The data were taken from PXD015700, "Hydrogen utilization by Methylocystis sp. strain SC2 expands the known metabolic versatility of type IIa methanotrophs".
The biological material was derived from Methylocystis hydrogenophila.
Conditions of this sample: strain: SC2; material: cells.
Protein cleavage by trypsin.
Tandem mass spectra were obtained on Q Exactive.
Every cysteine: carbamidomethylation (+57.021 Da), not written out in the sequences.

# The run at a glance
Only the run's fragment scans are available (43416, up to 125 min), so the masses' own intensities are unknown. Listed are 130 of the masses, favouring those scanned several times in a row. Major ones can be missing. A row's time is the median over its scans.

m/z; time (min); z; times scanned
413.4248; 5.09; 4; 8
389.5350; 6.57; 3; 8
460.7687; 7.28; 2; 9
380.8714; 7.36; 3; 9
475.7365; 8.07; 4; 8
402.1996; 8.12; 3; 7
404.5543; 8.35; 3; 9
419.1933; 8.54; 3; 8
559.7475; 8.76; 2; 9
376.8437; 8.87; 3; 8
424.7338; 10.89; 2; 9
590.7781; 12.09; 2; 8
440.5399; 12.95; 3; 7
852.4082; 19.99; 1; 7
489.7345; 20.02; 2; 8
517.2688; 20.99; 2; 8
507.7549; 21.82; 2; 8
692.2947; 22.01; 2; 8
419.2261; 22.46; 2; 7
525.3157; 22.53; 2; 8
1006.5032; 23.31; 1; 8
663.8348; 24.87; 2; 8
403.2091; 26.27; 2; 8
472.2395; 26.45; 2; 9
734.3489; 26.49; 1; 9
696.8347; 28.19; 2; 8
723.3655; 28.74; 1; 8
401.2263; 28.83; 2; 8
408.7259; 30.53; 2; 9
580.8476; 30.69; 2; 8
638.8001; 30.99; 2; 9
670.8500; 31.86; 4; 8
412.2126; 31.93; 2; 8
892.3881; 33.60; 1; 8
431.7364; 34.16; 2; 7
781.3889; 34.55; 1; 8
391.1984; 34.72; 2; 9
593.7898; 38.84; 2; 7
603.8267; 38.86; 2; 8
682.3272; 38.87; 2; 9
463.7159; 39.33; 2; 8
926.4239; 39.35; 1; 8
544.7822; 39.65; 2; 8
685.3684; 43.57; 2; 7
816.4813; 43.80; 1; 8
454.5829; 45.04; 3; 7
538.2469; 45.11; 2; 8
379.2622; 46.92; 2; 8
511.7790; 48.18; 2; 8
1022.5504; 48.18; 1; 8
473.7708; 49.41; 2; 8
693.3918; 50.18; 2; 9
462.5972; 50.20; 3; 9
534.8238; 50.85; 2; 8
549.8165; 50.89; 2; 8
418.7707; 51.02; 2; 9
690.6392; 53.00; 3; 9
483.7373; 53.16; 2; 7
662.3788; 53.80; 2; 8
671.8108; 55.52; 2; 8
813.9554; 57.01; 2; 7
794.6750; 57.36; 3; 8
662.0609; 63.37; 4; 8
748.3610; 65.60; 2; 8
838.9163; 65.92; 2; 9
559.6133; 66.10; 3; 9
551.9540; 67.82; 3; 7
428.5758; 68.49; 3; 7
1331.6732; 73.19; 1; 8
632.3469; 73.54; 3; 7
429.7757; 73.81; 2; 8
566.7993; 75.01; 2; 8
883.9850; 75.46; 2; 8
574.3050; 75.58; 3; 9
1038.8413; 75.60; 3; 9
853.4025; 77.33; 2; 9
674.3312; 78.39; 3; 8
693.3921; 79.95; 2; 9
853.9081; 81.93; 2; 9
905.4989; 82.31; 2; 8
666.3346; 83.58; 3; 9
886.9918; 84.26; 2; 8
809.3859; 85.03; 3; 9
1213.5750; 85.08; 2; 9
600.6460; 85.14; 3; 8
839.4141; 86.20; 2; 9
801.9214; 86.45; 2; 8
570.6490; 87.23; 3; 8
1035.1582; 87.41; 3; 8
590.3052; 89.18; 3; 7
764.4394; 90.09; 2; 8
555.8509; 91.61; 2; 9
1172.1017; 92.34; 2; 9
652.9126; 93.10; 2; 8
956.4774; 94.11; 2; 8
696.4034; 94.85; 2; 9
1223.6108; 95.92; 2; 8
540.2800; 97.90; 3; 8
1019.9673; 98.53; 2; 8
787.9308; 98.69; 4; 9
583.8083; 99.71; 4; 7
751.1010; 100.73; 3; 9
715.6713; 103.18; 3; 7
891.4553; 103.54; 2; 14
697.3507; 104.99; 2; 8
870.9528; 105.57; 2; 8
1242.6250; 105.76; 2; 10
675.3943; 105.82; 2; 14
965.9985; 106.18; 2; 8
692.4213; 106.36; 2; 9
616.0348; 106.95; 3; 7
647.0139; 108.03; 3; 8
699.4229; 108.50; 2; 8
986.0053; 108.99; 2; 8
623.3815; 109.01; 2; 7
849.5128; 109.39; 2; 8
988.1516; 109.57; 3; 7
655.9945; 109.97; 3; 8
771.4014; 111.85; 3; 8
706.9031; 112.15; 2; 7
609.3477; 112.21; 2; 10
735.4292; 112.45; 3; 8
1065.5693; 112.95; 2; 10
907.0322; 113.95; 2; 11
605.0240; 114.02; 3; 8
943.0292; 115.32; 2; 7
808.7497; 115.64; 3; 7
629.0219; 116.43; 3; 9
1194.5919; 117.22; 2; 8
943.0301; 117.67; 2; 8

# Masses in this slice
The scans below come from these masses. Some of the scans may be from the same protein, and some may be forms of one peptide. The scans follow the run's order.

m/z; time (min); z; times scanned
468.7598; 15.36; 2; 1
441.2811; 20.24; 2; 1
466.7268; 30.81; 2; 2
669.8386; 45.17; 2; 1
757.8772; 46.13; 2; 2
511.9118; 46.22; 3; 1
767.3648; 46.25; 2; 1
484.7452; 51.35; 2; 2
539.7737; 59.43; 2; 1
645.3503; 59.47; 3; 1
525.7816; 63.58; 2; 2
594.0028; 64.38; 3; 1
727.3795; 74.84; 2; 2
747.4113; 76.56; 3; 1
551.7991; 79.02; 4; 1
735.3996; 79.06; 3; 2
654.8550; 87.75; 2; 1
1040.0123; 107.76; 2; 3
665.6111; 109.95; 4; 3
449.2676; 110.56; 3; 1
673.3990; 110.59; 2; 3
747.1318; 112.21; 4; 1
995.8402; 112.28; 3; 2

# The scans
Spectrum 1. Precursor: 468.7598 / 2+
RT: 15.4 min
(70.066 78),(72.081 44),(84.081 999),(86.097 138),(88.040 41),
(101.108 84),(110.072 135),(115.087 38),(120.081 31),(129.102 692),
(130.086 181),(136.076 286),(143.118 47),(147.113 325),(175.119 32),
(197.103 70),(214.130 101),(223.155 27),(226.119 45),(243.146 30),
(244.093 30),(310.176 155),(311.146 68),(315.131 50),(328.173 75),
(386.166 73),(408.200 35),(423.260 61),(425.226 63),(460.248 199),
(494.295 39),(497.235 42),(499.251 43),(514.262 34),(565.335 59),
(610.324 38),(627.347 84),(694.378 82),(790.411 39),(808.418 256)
ID: KNEAALYK
P(correct): 99%
Other candidates: none found
Ion assignments: 84.081 [imm. K-NH3]; 129.102 [y1-H2O]; 147.113 [y1]; 136.076 [imm. Y]; 808.418 [y7]; 460.248 [p-NH3^2]; 130.086 [y1-NH3]; 310.176 [y2]; 86.097 [imm. L/I]; 101.108 [a1]; 627.347 [b6]; 694.378 [y6]; 386.166 [internal NEAA]; 423.260 [y3]; 565.335 [y5]; 315.131 [internal NEA]; 226.119 [b2-NH3]; 497.235 [b5-NH3]; 790.411 [b7]; 494.295 [y4]; 610.324 [b6-NH3]; 514.262 [b5]; 244.093 [internal NE]; 243.146 [b2]

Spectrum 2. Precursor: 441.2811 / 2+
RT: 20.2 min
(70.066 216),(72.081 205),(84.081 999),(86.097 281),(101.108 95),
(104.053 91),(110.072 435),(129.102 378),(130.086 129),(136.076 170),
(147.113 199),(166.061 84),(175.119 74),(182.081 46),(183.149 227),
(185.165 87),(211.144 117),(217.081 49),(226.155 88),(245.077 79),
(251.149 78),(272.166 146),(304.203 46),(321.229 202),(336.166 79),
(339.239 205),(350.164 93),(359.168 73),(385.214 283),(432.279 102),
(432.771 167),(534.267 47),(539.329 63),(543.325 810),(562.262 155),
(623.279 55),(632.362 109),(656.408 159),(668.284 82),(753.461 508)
ID: KPIPAVTR
P(correct): 98%
Other candidates: none found
Ion assignments: 84.081 [imm. K-NH3]; 543.325 [y5]; 753.461 [y7]; 86.097 [imm. L/I]; 183.149 [internal PI-CO]; 70.066 [imm. P]; 72.081 [imm. V]; 339.239 [b3]; 321.229 [b3-H2O]; 432.771 [p-NH3^2]; 656.408 [y6]; 272.166 [y5^2]; 211.144 [internal PI]; 432.279 [p-H2O^2]; 101.108 [a1]; 226.155 [b2]; 175.119 [y1]

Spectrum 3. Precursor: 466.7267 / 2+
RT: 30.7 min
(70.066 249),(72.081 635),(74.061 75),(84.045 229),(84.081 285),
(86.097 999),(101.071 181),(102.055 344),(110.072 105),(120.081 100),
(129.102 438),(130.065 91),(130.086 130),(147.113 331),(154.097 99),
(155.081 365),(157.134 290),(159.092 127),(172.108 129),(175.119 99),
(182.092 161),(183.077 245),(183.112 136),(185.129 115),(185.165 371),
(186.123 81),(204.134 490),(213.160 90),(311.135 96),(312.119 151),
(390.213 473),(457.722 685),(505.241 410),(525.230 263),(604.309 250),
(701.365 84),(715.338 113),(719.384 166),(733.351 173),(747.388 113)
ID: QAEVDWGK
P(correct): 99%
Other candidates: none found
Ion assignments: 457.722 [p-H2O^2]; 72.081 [imm. V]; 204.134 [y2]; 390.213 [y3]; 129.102 [y1-H2O]; 505.241 [y4]; 102.055 [imm. E]; 147.113 [y1]; 84.081 [imm. K-NH3]; 525.230 [b5-H2O]; 604.309 [y5]; 183.077 [b2-NH3]; 84.045 [imm. E-H2O]; 101.071 [a1]; 733.351 [y6]; 182.092 [b2-H2O]; 312.119 [b3-NH3]; 130.086 [y1-NH3]; 172.108 [a2]; 159.092 [imm. W]; 715.338 [y6-H2O]; 311.135 [b3-H2O]; 186.123 [y2-H2O]

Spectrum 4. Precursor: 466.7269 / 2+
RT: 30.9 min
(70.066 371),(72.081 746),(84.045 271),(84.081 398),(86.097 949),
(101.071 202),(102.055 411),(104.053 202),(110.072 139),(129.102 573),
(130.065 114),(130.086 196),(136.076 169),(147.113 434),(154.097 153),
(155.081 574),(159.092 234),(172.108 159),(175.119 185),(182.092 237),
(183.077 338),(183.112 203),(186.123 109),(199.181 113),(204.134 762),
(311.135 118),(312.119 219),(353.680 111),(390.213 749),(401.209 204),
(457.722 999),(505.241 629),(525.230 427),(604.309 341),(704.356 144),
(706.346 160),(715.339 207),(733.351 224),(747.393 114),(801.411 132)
The same precursor as scan 3 and at about the same time. Recurring here: that scan's y1, y2, y3, y4, y5 and y6.
ID: QAEVDWGK
P(correct): 99%
Other candidates: none found
Ion assignments: 457.722 [p-H2O^2]; 204.134 [y2]; 390.213 [y3]; 72.081 [imm. V]; 505.241 [y4]; 129.102 [y1-H2O]; 147.113 [y1]; 525.230 [b5-H2O]; 102.055 [imm. E]; 84.081 [imm. K-NH3]; 604.309 [y5]; 183.077 [b2-NH3]; 84.045 [imm. E-H2O]; 182.092 [b2-H2O]; 159.092 [imm. W]; 733.351 [y6]; 312.119 [b3-NH3]; 715.339 [y6-H2O]; 101.071 [a1]; 130.086 [y1-NH3]; 172.108 [a2]; 311.135 [b3-H2O]; 186.123 [y2-H2O]

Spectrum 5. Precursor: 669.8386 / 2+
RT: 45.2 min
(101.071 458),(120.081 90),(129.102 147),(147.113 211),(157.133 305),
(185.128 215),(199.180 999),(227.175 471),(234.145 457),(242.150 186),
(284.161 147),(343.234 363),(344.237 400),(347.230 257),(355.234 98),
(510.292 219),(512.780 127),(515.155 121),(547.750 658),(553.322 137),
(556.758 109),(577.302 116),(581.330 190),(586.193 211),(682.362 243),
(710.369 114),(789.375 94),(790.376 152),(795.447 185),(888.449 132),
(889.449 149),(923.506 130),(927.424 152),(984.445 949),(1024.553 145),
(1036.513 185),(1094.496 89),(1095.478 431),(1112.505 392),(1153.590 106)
ID: ILQGGCEAYLSK
P(correct): 99%
Other candidates: none found
Ion assignments: 199.180 [a2]; 984.445 [y9]; 547.750 [y10-H2O^2]; 227.175 [b2]; 101.071 [imm. Q]; 234.145 [y2]; 1095.478 [y10-NH3]; 1112.505 [y10]; 347.230 [y3]; 510.292 [y4]; 147.113 [y1]; 581.330 [y5]; 242.150 [internal LQ]; 927.424 [y8]; 129.102 [y1-H2O]; 710.369 [y6]; 556.758 [y10^2]; 355.234 [b3]; 1094.496 [y10-H2O]

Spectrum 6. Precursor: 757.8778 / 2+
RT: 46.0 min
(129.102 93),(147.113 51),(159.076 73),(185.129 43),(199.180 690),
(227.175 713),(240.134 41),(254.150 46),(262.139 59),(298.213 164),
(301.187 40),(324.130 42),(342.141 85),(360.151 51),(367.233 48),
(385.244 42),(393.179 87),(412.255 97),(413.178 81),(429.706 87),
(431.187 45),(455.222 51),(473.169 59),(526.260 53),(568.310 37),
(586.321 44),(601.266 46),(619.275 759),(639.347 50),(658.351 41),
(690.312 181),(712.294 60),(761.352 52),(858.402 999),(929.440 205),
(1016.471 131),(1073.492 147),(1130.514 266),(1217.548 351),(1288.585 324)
ID: LLASGGSAPAAPEMDK
P(correct): 99%
Other candidates: none found
Ion assignments: 858.402 [y8]; 619.275 [y5]; 227.175 [b2]; 199.180 [a2]; 1217.548 [y13]; 1288.585 [y14]; 1130.514 [y12]; 929.440 [y9]; 690.312 [y6]; 298.213 [b3]; 1073.492 [y11]; 1016.471 [y10]; 129.102 [y1-H2O]; 393.179 [y3]; 429.706 [y8^2]; 159.076 [internal AS]; 262.139 [y2]; 473.169 [internal PEMD]; 761.352 [y7]; 147.113 [y1]; 639.347 [b8-H2O]; 367.233 [b4-H2O]; 601.266 [y5-H2O]; 586.321 [b7]; 185.129 [internal LA]; 385.244 [b4]; 240.134 [internal APA]; 568.310 [b7-H2O]

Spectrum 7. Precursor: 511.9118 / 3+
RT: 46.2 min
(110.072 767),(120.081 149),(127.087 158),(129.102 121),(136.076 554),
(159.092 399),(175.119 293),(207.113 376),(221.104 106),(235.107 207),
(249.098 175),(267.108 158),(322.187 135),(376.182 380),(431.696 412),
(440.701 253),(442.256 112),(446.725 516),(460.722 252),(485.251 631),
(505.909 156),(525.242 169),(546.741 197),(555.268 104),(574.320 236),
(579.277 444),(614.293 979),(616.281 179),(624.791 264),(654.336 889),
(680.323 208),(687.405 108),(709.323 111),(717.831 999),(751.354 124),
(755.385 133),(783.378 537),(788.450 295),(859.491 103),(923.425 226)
ID: VWRPDEHEYFR
P(correct): 99%
Other candidates: none found
Ion assignments: 717.831 [y10^2]; 614.293 [y4]; 654.336 [b5]; 110.072 [imm. H]; 485.251 [y3]; 136.076 [imm. Y]; 783.378 [b6]; 431.696 [y6-H2O^2]; 159.092 [imm. W]; 376.182 [y5^2]; 175.119 [y1]; 624.791 [y9^2]; 440.701 [y6^2]; 460.722 [b7^2]; 546.741 [y8^2]; 616.281 [y9-NH3^2]; 249.098 [internal EH-H2O]; 525.242 [b8^2]; 267.108 [internal EH]; 505.909 [p-H2O^3]; 120.081 [imm. F]; 322.187 [y2]; 755.385 [a6]; 751.354 [y5]; 442.256 [b3]; 709.323 [y10-NH3^2]; 555.268 [internal WRPD]

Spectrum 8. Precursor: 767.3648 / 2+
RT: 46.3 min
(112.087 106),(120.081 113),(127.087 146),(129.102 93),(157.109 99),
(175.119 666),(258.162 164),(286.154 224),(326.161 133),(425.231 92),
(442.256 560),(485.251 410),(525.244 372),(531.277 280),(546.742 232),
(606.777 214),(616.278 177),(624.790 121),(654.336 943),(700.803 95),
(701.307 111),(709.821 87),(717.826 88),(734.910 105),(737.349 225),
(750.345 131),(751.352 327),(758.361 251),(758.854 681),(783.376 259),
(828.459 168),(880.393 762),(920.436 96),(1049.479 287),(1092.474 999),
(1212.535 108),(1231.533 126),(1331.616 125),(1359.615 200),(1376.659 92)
The same neutral mass as scan 7, at another charge and at about the same time. The peaks in common include scan 7's b6, b8^2, y1, y3, y5, y8^2, y9^2 and y10^2.
ID: VWRPDEHEYFR
P(correct): 99%
Other candidates: none found
Ion assignments: 1092.474 [y8]; 654.336 [b5]; 880.393 [y6]; 758.854 [p-NH3^2]; 175.119 [y1]; 442.256 [b3]; 485.251 [y3]; 525.244 [b8^2]; 751.352 [y5]; 1049.479 [b8]; 783.376 [b6]; 758.361 [p-H2O^2]; 546.742 [y8^2]; 286.154 [b2]; 606.777 [b9^2]; 1359.615 [b10]; 616.278 [y9-NH3^2]; 258.162 [a2]; 1331.616 [a10]; 624.790 [y9^2]; 120.081 [imm. F]; 1212.535 [b9]; 112.087 [imm. R-NH3]; 157.109 [y1-H2O]; 920.436 [b7]; 425.231 [b3-NH3]; 717.826 [y10^2]

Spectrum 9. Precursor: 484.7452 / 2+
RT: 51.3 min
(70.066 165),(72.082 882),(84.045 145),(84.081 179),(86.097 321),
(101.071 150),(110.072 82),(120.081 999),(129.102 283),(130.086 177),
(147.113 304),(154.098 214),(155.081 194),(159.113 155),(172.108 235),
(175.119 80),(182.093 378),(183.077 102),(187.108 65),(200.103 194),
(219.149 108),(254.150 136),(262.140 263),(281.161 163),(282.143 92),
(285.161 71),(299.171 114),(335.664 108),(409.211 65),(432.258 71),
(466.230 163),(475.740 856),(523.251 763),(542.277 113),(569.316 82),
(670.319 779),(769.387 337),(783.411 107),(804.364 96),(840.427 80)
ID: QAVFGGFDK
P(correct): 99%
Other candidates: none found
Ion assignments: 120.081 [imm. F]; 72.082 [imm. V]; 475.740 [p-H2O^2]; 670.319 [y6]; 523.251 [y5]; 182.093 [b2-H2O]; 769.387 [y7]; 147.113 [y1]; 129.102 [y1-H2O]; 262.140 [y2]; 172.108 [a2]; 200.103 [b2]; 84.081 [imm. K-NH3]; 130.086 [y1-NH3]; 466.230 [y4]; 281.161 [b3-H2O]; 101.071 [a1]; 84.045 [imm. Q-NH3]; 299.171 [b3]; 542.277 [b6-H2O]; 335.664 [y6^2]; 183.077 [b2-NH3]; 804.364 [b8-H2O]; 282.143 [b3-NH3]; 840.427 [y8]; 409.211 [y3]

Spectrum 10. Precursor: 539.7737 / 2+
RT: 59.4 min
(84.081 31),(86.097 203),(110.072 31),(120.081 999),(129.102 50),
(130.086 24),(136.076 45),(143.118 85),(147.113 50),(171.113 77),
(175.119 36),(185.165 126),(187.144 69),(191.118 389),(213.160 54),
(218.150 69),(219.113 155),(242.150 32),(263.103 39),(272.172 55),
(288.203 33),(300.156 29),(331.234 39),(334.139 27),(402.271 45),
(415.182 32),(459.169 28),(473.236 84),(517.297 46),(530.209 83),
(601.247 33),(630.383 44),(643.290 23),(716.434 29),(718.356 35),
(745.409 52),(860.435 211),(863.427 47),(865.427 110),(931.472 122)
ID: FADDLDALAK
P(correct): 75%
Other candidates: FADDLDAIAK (20%)
Ion assignments for the first candidate: 120.081 [imm. F]; 191.118 [a2]; 860.435 [y8]; 86.097 [imm. L/I]; 219.113 [b2]; 931.472 [y9]; 218.150 [y2]; 745.409 [y7]; 147.113 [y1]; 129.102 [y1-H2O]; 517.297 [y5]; 402.271 [y4]; 630.383 [y6]; 331.234 [y3]; 415.182 [internal ADDL]; 84.081 [imm. K-NH3]; 300.156 [internal LDA]; 459.169 [internal DDLD]; 334.139 [b3]; 130.086 [y1-NH3]

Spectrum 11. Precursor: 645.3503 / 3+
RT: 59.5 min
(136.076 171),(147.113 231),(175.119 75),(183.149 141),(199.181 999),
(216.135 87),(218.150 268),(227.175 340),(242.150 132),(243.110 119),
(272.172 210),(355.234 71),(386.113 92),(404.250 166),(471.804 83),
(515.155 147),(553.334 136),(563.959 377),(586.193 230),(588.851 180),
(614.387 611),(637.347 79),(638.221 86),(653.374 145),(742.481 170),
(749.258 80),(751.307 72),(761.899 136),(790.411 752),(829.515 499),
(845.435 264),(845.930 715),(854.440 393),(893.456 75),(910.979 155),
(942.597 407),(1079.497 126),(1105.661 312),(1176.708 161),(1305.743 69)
Against scan 5, this peptide measures about 595.37 Da heavier. The peaks in common include that scan's b2, b3 and y1. Moved by the same mass: scan 5's y2 to 829.515 (y8 here), y3 to 942.597 (y9 here), y4 to 1105.661 (y10 here), y5 to 1176.708 (y11 here), y6 to 1305.743 (y12 here).
ID: ILQGGCEAYLSKPISVAK
P(correct): 99%
Other candidates: none found
Ion assignments: 199.181 [a2]; 790.411 [y15^2]; 845.930 [y16-NH3^2]; 614.387 [y6]; 829.515 [y8]; 942.597 [y9]; 854.440 [y16^2]; 227.175 [b2]; 1105.661 [y10]; 218.150 [y2]; 845.435 [y16-H2O^2]; 147.113 [y1]; 588.851 [y11^2]; 136.076 [imm. Y]; 742.481 [y7]; 404.250 [y4]; 1176.708 [y11]; 910.979 [y17^2]; 653.374 [y12^2]; 553.334 [y10^2]; 761.899 [y14^2]; 242.150 [internal LQ]; 243.110 [internal QGG]; 216.135 [internal SK]; 471.804 [y9^2]; 355.234 [b3]; 1305.743 [y12]

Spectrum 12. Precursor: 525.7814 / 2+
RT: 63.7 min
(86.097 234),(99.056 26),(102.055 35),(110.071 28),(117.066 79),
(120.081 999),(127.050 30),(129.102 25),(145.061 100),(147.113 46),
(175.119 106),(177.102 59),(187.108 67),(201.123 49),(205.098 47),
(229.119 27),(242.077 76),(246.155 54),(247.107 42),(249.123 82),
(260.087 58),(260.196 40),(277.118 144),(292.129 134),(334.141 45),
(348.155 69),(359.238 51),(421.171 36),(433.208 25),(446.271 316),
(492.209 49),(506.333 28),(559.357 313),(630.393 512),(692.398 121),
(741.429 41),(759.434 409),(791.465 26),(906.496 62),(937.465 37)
ID: SGFEAISLAR
P(correct): 99%
Other candidates: none found
Ion assignments: 120.081 [imm. F]; 630.393 [y6]; 759.434 [y7]; 446.271 [y4]; 559.357 [y5]; 86.097 [imm. L/I]; 277.118 [internal FE]; 292.129 [b3]; 175.119 [y1]; 145.061 [b2]; 249.123 [internal FE-CO]; 117.066 [a2]; 348.155 [internal FEA]; 906.496 [y8]; 177.102 [internal GF-CO]; 246.155 [y2]; 359.238 [y3]; 201.123 [internal IS]; 492.209 [b5]; 205.098 [internal GF]; 334.141 [internal GFE]; 741.429 [y7-H2O]; 421.171 [b4]; 102.055 [imm. E]; 127.050 [b2-H2O]

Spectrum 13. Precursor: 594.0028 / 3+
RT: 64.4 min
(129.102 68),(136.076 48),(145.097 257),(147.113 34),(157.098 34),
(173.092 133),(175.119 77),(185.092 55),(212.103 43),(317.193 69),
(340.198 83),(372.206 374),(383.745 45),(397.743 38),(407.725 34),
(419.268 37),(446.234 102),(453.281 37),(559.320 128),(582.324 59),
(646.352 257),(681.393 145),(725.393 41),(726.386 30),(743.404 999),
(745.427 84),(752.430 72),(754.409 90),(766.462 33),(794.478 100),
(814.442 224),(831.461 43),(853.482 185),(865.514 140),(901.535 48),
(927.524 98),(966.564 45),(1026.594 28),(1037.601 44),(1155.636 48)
ID: unassigned

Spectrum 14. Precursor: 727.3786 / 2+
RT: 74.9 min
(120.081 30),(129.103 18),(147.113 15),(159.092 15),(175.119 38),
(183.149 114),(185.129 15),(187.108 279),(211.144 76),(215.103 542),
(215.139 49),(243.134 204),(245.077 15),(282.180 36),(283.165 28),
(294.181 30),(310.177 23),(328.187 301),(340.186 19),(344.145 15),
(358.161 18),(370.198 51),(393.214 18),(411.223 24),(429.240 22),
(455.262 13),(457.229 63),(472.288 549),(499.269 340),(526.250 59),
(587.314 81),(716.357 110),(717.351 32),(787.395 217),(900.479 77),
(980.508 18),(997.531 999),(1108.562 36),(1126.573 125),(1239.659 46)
ID: DVLQ(+0.98)PLAEDPSLR
P(correct): 99%
Other candidates: none found
Ion assignments: 997.531 [y9]; 472.288 [y4]; 215.103 [b2]; 499.269 [y9^2]; 328.187 [b3]; 187.108 [a2]; 787.395 [y7]; 243.134 [internal LQ(+0.98)]; 1126.573 [y10]; 183.149 [internal PL-CO]; 716.357 [y6]; 587.314 [y5]; 900.479 [y8]; 211.144 [internal PL]; 457.229 [b4]; 526.250 [internal PLAED]; 215.139 [internal LQ(+0.98)-CO]; 1239.659 [y11]; 175.119 [y1]; 1108.562 [y10-H2O]; 282.180 [internal PLA]; 411.223 [internal Q(+0.98)PLA]; 310.177 [b3-H2O]; 340.186 [internal LQ(+0.98)P]; 980.508 [y9-NH3]; 185.129 [internal LA]; 245.077 [internal ED]; 455.262 [y4-NH3]

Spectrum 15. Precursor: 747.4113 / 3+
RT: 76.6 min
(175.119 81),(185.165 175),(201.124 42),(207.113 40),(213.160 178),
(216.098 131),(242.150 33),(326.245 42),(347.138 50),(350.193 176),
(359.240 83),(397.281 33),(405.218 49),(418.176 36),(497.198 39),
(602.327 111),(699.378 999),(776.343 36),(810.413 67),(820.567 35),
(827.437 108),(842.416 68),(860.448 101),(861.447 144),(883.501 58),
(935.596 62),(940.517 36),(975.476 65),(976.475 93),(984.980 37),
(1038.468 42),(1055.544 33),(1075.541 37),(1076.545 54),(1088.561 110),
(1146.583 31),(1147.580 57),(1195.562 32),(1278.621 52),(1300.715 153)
ID: IVIAKPVVNYSDLEPGADAIR
P(correct): 90%
Other candidates: none found
Ion assignments: 699.378 [y7]; 213.160 [b2]; 350.193 [y7^2]; 185.165 [a2]; 602.327 [y6]; 359.240 [y3]; 175.119 [y1]; 810.413 [y8-H2O]; 326.245 [b3]; 820.567 [b8]; 397.281 [b4]

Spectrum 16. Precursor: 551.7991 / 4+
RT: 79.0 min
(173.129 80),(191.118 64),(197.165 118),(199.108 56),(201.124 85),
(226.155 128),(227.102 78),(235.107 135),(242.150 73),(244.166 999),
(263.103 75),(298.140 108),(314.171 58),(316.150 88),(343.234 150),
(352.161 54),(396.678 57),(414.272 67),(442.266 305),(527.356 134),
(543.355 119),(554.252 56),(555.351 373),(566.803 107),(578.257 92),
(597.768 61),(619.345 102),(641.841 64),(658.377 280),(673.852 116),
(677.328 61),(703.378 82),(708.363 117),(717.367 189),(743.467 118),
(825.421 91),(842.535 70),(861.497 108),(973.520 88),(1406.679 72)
ID: KIEALPEVDHVDSIDSLVPK
P(correct): 99%
Other candidates: none found
Ion assignments: 244.166 [y2]; 555.351 [b5]; 442.266 [b4]; 658.377 [y6]; 717.367 [b13^2]; 343.234 [y3]; 527.356 [a5]; 226.155 [y2-H2O]; 543.355 [y5]; 708.363 [b13-H2O^2]; 673.852 [b12^2]; 298.140 [internal DSI-H2O]; 566.803 [b10^2]; 578.257 [internal PEVDH]; 825.421 [y15^2]; 316.150 [internal DSI]; 973.520 [y9]; 201.124 [internal SI]; 173.129 [internal SI-CO]; 227.102 [internal PE]; 414.272 [a4]; 677.328 [internal PEVDHV]; 314.171 [internal IEA]; 199.108 [internal PE-CO]; 352.161 [internal VDH]

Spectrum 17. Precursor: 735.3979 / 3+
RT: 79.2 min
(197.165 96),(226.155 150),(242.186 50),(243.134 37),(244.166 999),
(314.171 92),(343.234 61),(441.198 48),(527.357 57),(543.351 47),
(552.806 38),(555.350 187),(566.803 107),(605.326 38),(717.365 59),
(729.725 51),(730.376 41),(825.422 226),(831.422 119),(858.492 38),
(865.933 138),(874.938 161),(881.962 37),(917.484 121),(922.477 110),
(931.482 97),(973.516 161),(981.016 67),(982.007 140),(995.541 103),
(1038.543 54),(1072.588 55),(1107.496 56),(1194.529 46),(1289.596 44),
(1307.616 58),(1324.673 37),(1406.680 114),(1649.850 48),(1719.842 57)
Same neutral mass as scan 16, at another charge and at about the same time. The peaks in common include that scan's b5, b10^2, b13^2, y2, y3, y5, y9 and y15^2.
ID: KIEALPEVDHVDSIDSLVPK
P(correct): 99%
Other candidates: none found
Ion assignments: 244.166 [y2]; 825.422 [y15^2]; 555.350 [b5]; 874.938 [b16^2]; 973.516 [y9]; 226.155 [y2-H2O]; 982.007 [y18^2]; 865.933 [b16-H2O^2]; 917.484 [y17^2]; 831.422 [b15^2]; 922.477 [b17-H2O^2]; 566.803 [b10^2]; 995.541 [b9]; 931.482 [b17^2]; 314.171 [internal IEA]; 981.016 [b18^2]; 343.234 [y3]; 717.365 [b13^2]; 527.357 [a5]; 1072.588 [y10]; 1038.543 [y19^2]; 729.725 [p-NH3^3]; 242.186 [b2]; 441.198 [internal PEVD]; 1649.850 [y15]; 543.351 [y5]; 858.492 [y8]; 605.326 [y11^2]; 881.962 [y16^2]; 1324.673 [y12]; 243.134 [internal IE]

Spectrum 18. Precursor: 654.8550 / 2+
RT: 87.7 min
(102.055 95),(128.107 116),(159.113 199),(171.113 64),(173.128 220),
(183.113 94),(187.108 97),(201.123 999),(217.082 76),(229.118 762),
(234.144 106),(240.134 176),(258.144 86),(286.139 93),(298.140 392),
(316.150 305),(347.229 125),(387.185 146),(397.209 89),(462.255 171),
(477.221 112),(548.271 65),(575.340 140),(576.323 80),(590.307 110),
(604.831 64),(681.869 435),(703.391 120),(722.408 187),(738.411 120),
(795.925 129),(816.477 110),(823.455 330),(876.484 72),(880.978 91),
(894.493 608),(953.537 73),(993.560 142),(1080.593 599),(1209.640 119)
ID: VESVATFLDLSK
P(correct): 99%
Other candidates: none found
Ion assignments: 201.123 [a2]; 229.118 [b2]; 894.493 [y8]; 1080.593 [y10]; 298.140 [b3-H2O]; 823.455 [y7]; 316.150 [b3]; 159.113 [internal SV-CO]; 722.408 [y6]; 462.255 [y4]; 387.185 [internal ESVA]; 993.560 [y9]; 575.340 [y5]; 347.229 [y3]; 1209.640 [y11]; 234.144 [y2]; 187.108 [internal SV]; 102.055 [imm. E]; 397.209 [b4-H2O]; 217.082 [internal ES]; 876.484 [y8-H2O]; 171.113 [internal VA]
Likely also present: VTGLDIGPGPTHIILGNMR, charge 3, m/z 654.36; its peaks: 258.144 [b3]; 477.221 [y4]; 590.307 [y5]; 703.391 [y6]; 816.477 [y7]; 953.537 [y8]

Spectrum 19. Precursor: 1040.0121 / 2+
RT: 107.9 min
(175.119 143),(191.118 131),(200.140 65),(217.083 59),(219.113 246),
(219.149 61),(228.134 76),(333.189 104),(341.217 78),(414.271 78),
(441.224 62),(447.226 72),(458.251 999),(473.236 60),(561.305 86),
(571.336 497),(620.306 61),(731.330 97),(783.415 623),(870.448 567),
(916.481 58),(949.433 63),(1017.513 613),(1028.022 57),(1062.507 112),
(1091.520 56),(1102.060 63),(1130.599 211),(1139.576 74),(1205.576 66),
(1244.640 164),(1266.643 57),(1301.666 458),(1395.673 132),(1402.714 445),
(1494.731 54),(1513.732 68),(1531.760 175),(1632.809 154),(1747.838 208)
ID: unidentified

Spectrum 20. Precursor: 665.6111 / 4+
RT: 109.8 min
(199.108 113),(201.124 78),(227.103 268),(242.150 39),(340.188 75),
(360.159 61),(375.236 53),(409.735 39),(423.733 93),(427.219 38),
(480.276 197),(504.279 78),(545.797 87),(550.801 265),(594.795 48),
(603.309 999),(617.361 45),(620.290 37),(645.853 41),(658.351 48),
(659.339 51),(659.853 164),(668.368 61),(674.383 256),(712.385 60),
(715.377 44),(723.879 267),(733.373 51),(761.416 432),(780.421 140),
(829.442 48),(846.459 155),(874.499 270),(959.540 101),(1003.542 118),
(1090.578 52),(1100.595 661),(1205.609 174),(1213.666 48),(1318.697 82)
ID: NHRPDLILMDIQLPEISGLEVTR
P(correct): 99%
Other candidates: none found
Ion assignments: 603.309 [b10^2]; 1100.595 [y10]; 761.416 [y7]; 874.499 [y8]; 227.103 [internal PE]; 723.879 [b12^2]; 550.801 [y10^2]; 674.383 [y6]; 480.276 [b8^2]; 1205.609 [b10]; 659.853 [b11^2]; 846.459 [b7]; 780.421 [b13^2]; 1003.542 [y9]; 199.108 [internal PE-CO]; 959.540 [b8]; 423.733 [b7^2]; 545.797 [b9^2]; 1318.697 [b11]; 201.124 [internal IS]; 504.279 [y4]; 340.188 [internal LPE]; 360.159 [internal LMD]; 375.236 [y3]; 1090.578 [b9]; 733.373 [b6]; 594.795 [b10-NH3^2]; 617.361 [y5]; 242.150 [internal IQ]; 427.219 [internal PEIS]; 620.290 [b5]

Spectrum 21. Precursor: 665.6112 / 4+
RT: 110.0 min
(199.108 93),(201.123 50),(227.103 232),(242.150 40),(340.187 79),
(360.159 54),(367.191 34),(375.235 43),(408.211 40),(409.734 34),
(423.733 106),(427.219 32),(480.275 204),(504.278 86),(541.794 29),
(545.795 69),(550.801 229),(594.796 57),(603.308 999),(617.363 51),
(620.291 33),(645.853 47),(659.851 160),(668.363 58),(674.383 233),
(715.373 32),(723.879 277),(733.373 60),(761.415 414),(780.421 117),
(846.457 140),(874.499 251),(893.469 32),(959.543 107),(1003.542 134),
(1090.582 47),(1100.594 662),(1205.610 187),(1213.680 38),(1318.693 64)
Same precursor as scan 20 and at about the same time. The peaks in common include that scan's y4, y5, y6, y7, y8, y9, y10 and y10^2.
ID: NHRPDLILMDIQLPEISGLEVTR
P(correct): 99%
Other candidates: none found
Ion assignments: 603.308 [b10^2]; 1100.594 [y10]; 761.415 [y7]; 723.879 [b12^2]; 874.499 [y8]; 674.383 [y6]; 227.103 [internal PE]; 550.801 [y10^2]; 480.275 [b8^2]; 1205.610 [b10]; 659.851 [b11^2]; 846.457 [b7]; 1003.542 [y9]; 780.421 [b13^2]; 959.543 [b8]; 423.733 [b7^2]; 199.108 [internal PE-CO]; 504.278 [y4]; 340.187 [internal LPE]; 545.795 [b9^2]; 1318.693 [b11]; 733.373 [b6]; 594.796 [b10-NH3^2]; 360.159 [internal LMD]; 617.363 [y5]; 201.123 [internal IS]; 1090.582 [b9]; 375.235 [y3]; 408.211 [b3]; 242.150 [internal IQ]; 1213.680 [y11]; 367.191 [b6^2]; 620.291 [b5]; 427.219 [internal PEIS]; 893.469 [b15^2]; 541.794 [y10-H2O^2]

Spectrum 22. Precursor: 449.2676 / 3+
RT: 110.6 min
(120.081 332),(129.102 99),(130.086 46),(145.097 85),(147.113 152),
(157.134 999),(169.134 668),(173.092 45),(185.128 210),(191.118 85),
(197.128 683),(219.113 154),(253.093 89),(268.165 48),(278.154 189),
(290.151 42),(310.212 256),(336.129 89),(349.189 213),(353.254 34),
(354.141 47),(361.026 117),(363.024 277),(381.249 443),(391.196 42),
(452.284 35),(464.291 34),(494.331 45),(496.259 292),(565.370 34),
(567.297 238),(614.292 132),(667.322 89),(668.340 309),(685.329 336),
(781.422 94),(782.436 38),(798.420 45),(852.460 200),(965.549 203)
ID: AIPVIAITAFAMK
P(correct): 99%
Other candidates: none found
Ion assignments: 157.134 [a2]; 197.128 [internal PV]; 169.134 [internal PV-CO]; 381.249 [b4]; 120.081 [imm. F]; 668.340 [y6]; 496.259 [y4]; 310.212 [internal IPV]; 567.297 [y5]; 349.189 [y3]; 185.128 [b2]; 965.549 [y9]; 852.460 [y8]; 278.154 [y2]; 219.113 [internal AF]; 147.113 [y1]; 129.102 [y1-H2O]; 781.422 [y7]; 191.118 [internal AF-CO]; 145.097 [internal TA-CO]; 130.086 [y1-NH3]; 494.331 [b5]; 173.092 [internal TA]; 290.151 [internal AFA]; 391.196 [internal TAFA]; 353.254 [a4]; 565.370 [b6]

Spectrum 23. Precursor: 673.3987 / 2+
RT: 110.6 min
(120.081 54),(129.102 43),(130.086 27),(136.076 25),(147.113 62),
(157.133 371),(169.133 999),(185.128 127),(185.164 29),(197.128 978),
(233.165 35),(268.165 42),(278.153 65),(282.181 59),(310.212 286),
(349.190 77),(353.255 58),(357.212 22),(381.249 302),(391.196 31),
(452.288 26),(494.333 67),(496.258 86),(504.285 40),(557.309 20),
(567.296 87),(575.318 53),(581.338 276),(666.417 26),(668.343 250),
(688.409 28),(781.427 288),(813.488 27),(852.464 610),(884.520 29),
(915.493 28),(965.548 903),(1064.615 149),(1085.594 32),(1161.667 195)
Same neutral mass as scan 22, in a different charge state and at about the same time. Recurring here: that scan's y2, y3, y4, y5, y6, y7, y8 and y9.
ID: AIPVIAITAFAMK
P(correct): 99%
Other candidates: none found
Ion assignments: 169.133 [internal PV-CO]; 197.128 [internal PV]; 965.548 [y9]; 852.464 [y8]; 157.133 [a2]; 381.249 [b4]; 781.427 [y7]; 310.212 [internal IPV]; 581.338 [y11^2]; 668.343 [y6]; 1161.667 [y11]; 1064.615 [y10]; 185.128 [b2]; 567.296 [y5]; 496.258 [y4]; 349.190 [y3]; 494.333 [b5]; 278.153 [y2]; 147.113 [y1]; 282.181 [b3]; 353.255 [a4]; 120.081 [imm. F]; 129.102 [y1-H2O]; 391.196 [internal TAFA]; 130.086 [y1-NH3]; 357.212 [internal AITA]

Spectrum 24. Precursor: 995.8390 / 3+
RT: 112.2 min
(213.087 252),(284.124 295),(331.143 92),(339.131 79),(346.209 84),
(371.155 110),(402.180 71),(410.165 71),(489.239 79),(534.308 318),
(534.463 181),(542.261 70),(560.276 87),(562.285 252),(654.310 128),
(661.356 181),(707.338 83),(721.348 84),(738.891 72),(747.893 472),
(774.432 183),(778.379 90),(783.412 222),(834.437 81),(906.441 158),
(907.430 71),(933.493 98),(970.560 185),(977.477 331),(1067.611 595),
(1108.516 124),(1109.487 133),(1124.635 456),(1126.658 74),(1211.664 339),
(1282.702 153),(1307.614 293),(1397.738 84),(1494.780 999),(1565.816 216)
ID: VVMTEFAQAMQAIAPDASGPPVIVSEAQK
P(correct): 99%
Other candidates: none found
Ion assignments: 1494.780 [y15]; 1067.611 [y10]; 747.893 [y15^2]; 1124.635 [y11]; 1211.664 [y12]; 977.477 [b9]; 534.308 [y10^2]; 284.124 [internal APD]; 1307.614 [b12]; 213.087 [internal PD]; 562.285 [y5]; 783.412 [y16^2]; 1565.816 [y16]; 970.560 [y9]; 774.432 [y7]; 661.356 [y6]; 906.441 [b8]; 1282.702 [y13]; 1108.516 [b10]; 371.155 [internal PDAS]; 331.143 [internal QAM]; 778.379 [b7]; 560.276 [b5]; 1397.738 [y14]; 346.209 [y3]; 707.338 [b6]; 738.891 [y15-H2O^2]; 402.180 [internal AQAM]; 542.261 [b5-H2O]

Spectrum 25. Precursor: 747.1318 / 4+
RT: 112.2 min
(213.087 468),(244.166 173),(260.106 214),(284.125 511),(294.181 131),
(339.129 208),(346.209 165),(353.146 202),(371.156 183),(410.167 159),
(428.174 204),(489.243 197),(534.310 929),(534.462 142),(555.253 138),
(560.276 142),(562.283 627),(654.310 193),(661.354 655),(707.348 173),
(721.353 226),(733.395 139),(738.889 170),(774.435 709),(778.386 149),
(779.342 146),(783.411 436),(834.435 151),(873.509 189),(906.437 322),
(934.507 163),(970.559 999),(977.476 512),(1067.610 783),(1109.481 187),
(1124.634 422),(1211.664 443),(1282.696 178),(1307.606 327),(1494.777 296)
Same neutral mass as scan 24, at another charge and at about the same time. The peaks in common include scan 24's y9, y10, y10^2, y11, y12, y13, y15 and y16^2.
ID: VVMTEFAQAMQAIAPDASGPPVIVSEAQK
P(correct): 99%
Other candidates: none found
Ion assignments: 970.559 [y9]; 534.310 [y10^2]; 1067.610 [y10]; 774.435 [y7]; 661.354 [y6]; 562.283 [y5]; 977.476 [b9]; 284.125 [internal APD]; 213.087 [internal PD]; 1211.664 [y12]; 783.411 [y16^2]; 1124.634 [y11]; 1307.606 [b12]; 906.437 [b8]; 1494.777 [y15]; 260.106 [internal MQ]; 873.509 [y8]; 371.156 [internal PDAS]; 1282.696 [y13]; 707.348 [b6]; 738.889 [y15-H2O^2]; 346.209 [y3]; 778.386 [b7]; 560.276 [b5]; 294.181 [internal PPV]

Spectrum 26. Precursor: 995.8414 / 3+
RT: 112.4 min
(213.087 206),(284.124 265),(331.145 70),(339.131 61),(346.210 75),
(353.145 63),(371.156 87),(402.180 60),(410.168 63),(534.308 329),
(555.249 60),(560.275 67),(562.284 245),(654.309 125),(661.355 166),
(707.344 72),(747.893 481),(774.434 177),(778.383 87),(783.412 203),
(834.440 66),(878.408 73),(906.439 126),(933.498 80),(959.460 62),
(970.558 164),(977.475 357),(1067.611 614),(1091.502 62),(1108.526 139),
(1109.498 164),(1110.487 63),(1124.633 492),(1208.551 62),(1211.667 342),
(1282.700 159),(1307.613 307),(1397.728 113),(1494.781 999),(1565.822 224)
Same neutral mass as scan 25, at another charge and at about the same time. Shared peaks include that scan's y9, y10, y10^2, y11, y12, y13, y15 and y16^2.
ID: VVMTEFAQAMQAIAPDASGPPVIVSEAQK
P(correct): 99%
Other candidates: none found
Ion assignments: 1494.781 [y15]; 1067.611 [y10]; 1124.633 [y11]; 747.893 [y15^2]; 977.475 [b9]; 1211.667 [y12]; 534.308 [y10^2]; 1307.613 [b12]; 284.124 [internal APD]; 562.284 [y5]; 1565.822 [y16]; 213.087 [internal PD]; 783.412 [y16^2]; 774.434 [y7]; 661.355 [y6]; 970.558 [y9]; 1282.700 [y13]; 1108.526 [b10]; 906.439 [b8]; 1397.728 [y14]; 778.383 [b7]; 371.156 [internal PDAS]; 346.210 [y3]; 707.344 [b6]; 331.145 [internal QAM]; 560.275 [b5]; 959.460 [b9-H2O]; 402.180 [internal AQAM]

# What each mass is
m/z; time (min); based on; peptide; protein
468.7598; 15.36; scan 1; KNEAALYK; MMPL family transporter (A0ABX6EHJ1)
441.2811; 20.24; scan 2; KPIPAVTR; MMPL family transporter (A0ABX6EHJ1)
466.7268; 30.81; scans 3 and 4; QAEVDWGK; MMPL family transporter (A0ABX6EHJ1)
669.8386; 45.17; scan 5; ILQGGCEAYLSK; Response regulator (A0A3G8M5R6)
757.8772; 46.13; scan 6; LLASGGSAPAAPEMDK; MMPL family transporter (A0ABX6EHJ1)
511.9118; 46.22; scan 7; VWRPDEHEYFR; MMPL family transporter (A0ABX6EHJ1)
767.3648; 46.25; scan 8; VWRPDEHEYFR; MMPL family transporter (A0ABX6EHJ1)
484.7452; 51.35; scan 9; QAVFGGFDK; MMPL family transporter (A0ABX6EHJ1)
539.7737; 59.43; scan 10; FADDLDALAK (I or L uncertain); MMPL family transporter (A0ABX6EHJ1)
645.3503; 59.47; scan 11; ILQGGCEAYLSKPISVAK; Response regulator (A0A3G8M5R6)
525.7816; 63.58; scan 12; SGFEAISLAR; Response regulator (A0A3G8M5R6)
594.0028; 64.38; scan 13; not assigned; -
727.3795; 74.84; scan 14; DVLQ(+0.98)PLAEDPSLR; MMPL family transporter (A0ABX6EHJ1)
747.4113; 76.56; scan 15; IVIAKPVVNYSDLEPGADAIR; MMPL family transporter (A0ABX6EHJ1)
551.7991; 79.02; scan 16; KIEALPEVDHVDSIDSLVPK; MMPL family transporter (A0ABX6EHJ1)
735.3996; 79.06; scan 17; KIEALPEVDHVDSIDSLVPK; MMPL family transporter (A0ABX6EHJ1)
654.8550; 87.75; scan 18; VESVATFLDLSK; MMPL family transporter (A0ABX6EHJ1)
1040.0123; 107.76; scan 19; not assigned; -
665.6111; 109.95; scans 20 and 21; NHRPDLILMDIQLPEISGLEVTR; Response regulator (A0A3G8M5R6)
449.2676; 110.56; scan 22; AIPVIAITAFAMK; Response regulator (A0A3G8M5R6)
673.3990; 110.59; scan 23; AIPVIAITAFAMK; Response regulator (A0A3G8M5R6)
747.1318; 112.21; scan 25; VVMTEFAQAMQAIAPDASGPPVIVSEAQK; a variant or close relative of MMPL family transporter (A0ABX6EHJ1)
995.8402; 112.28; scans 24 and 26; VVMTEFAQAMQAIAPDASGPPVIVSEAQK; a variant or close relative of MMPL family transporter (A0ABX6EHJ1)

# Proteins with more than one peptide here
- Scans 1, 2, 3, 4, 6, 7, 8, 9, 10, 14, 15, 16, 17, 18, 24, 25 and 26: 12 peptides of MMPL family transporter (F7D13_04900, A0ABX6EHJ1, Methylocystis rosea) or of its close relatives.
- Scans 5, 11, 12, 20, 21, 22 and 23: 5 peptides of Response regulator (EHO51_10210, A0A3G8M5R6, Methylocystis rosea). These scans cover residues 34-66, 76-88 and 94-111 of its 124 residues.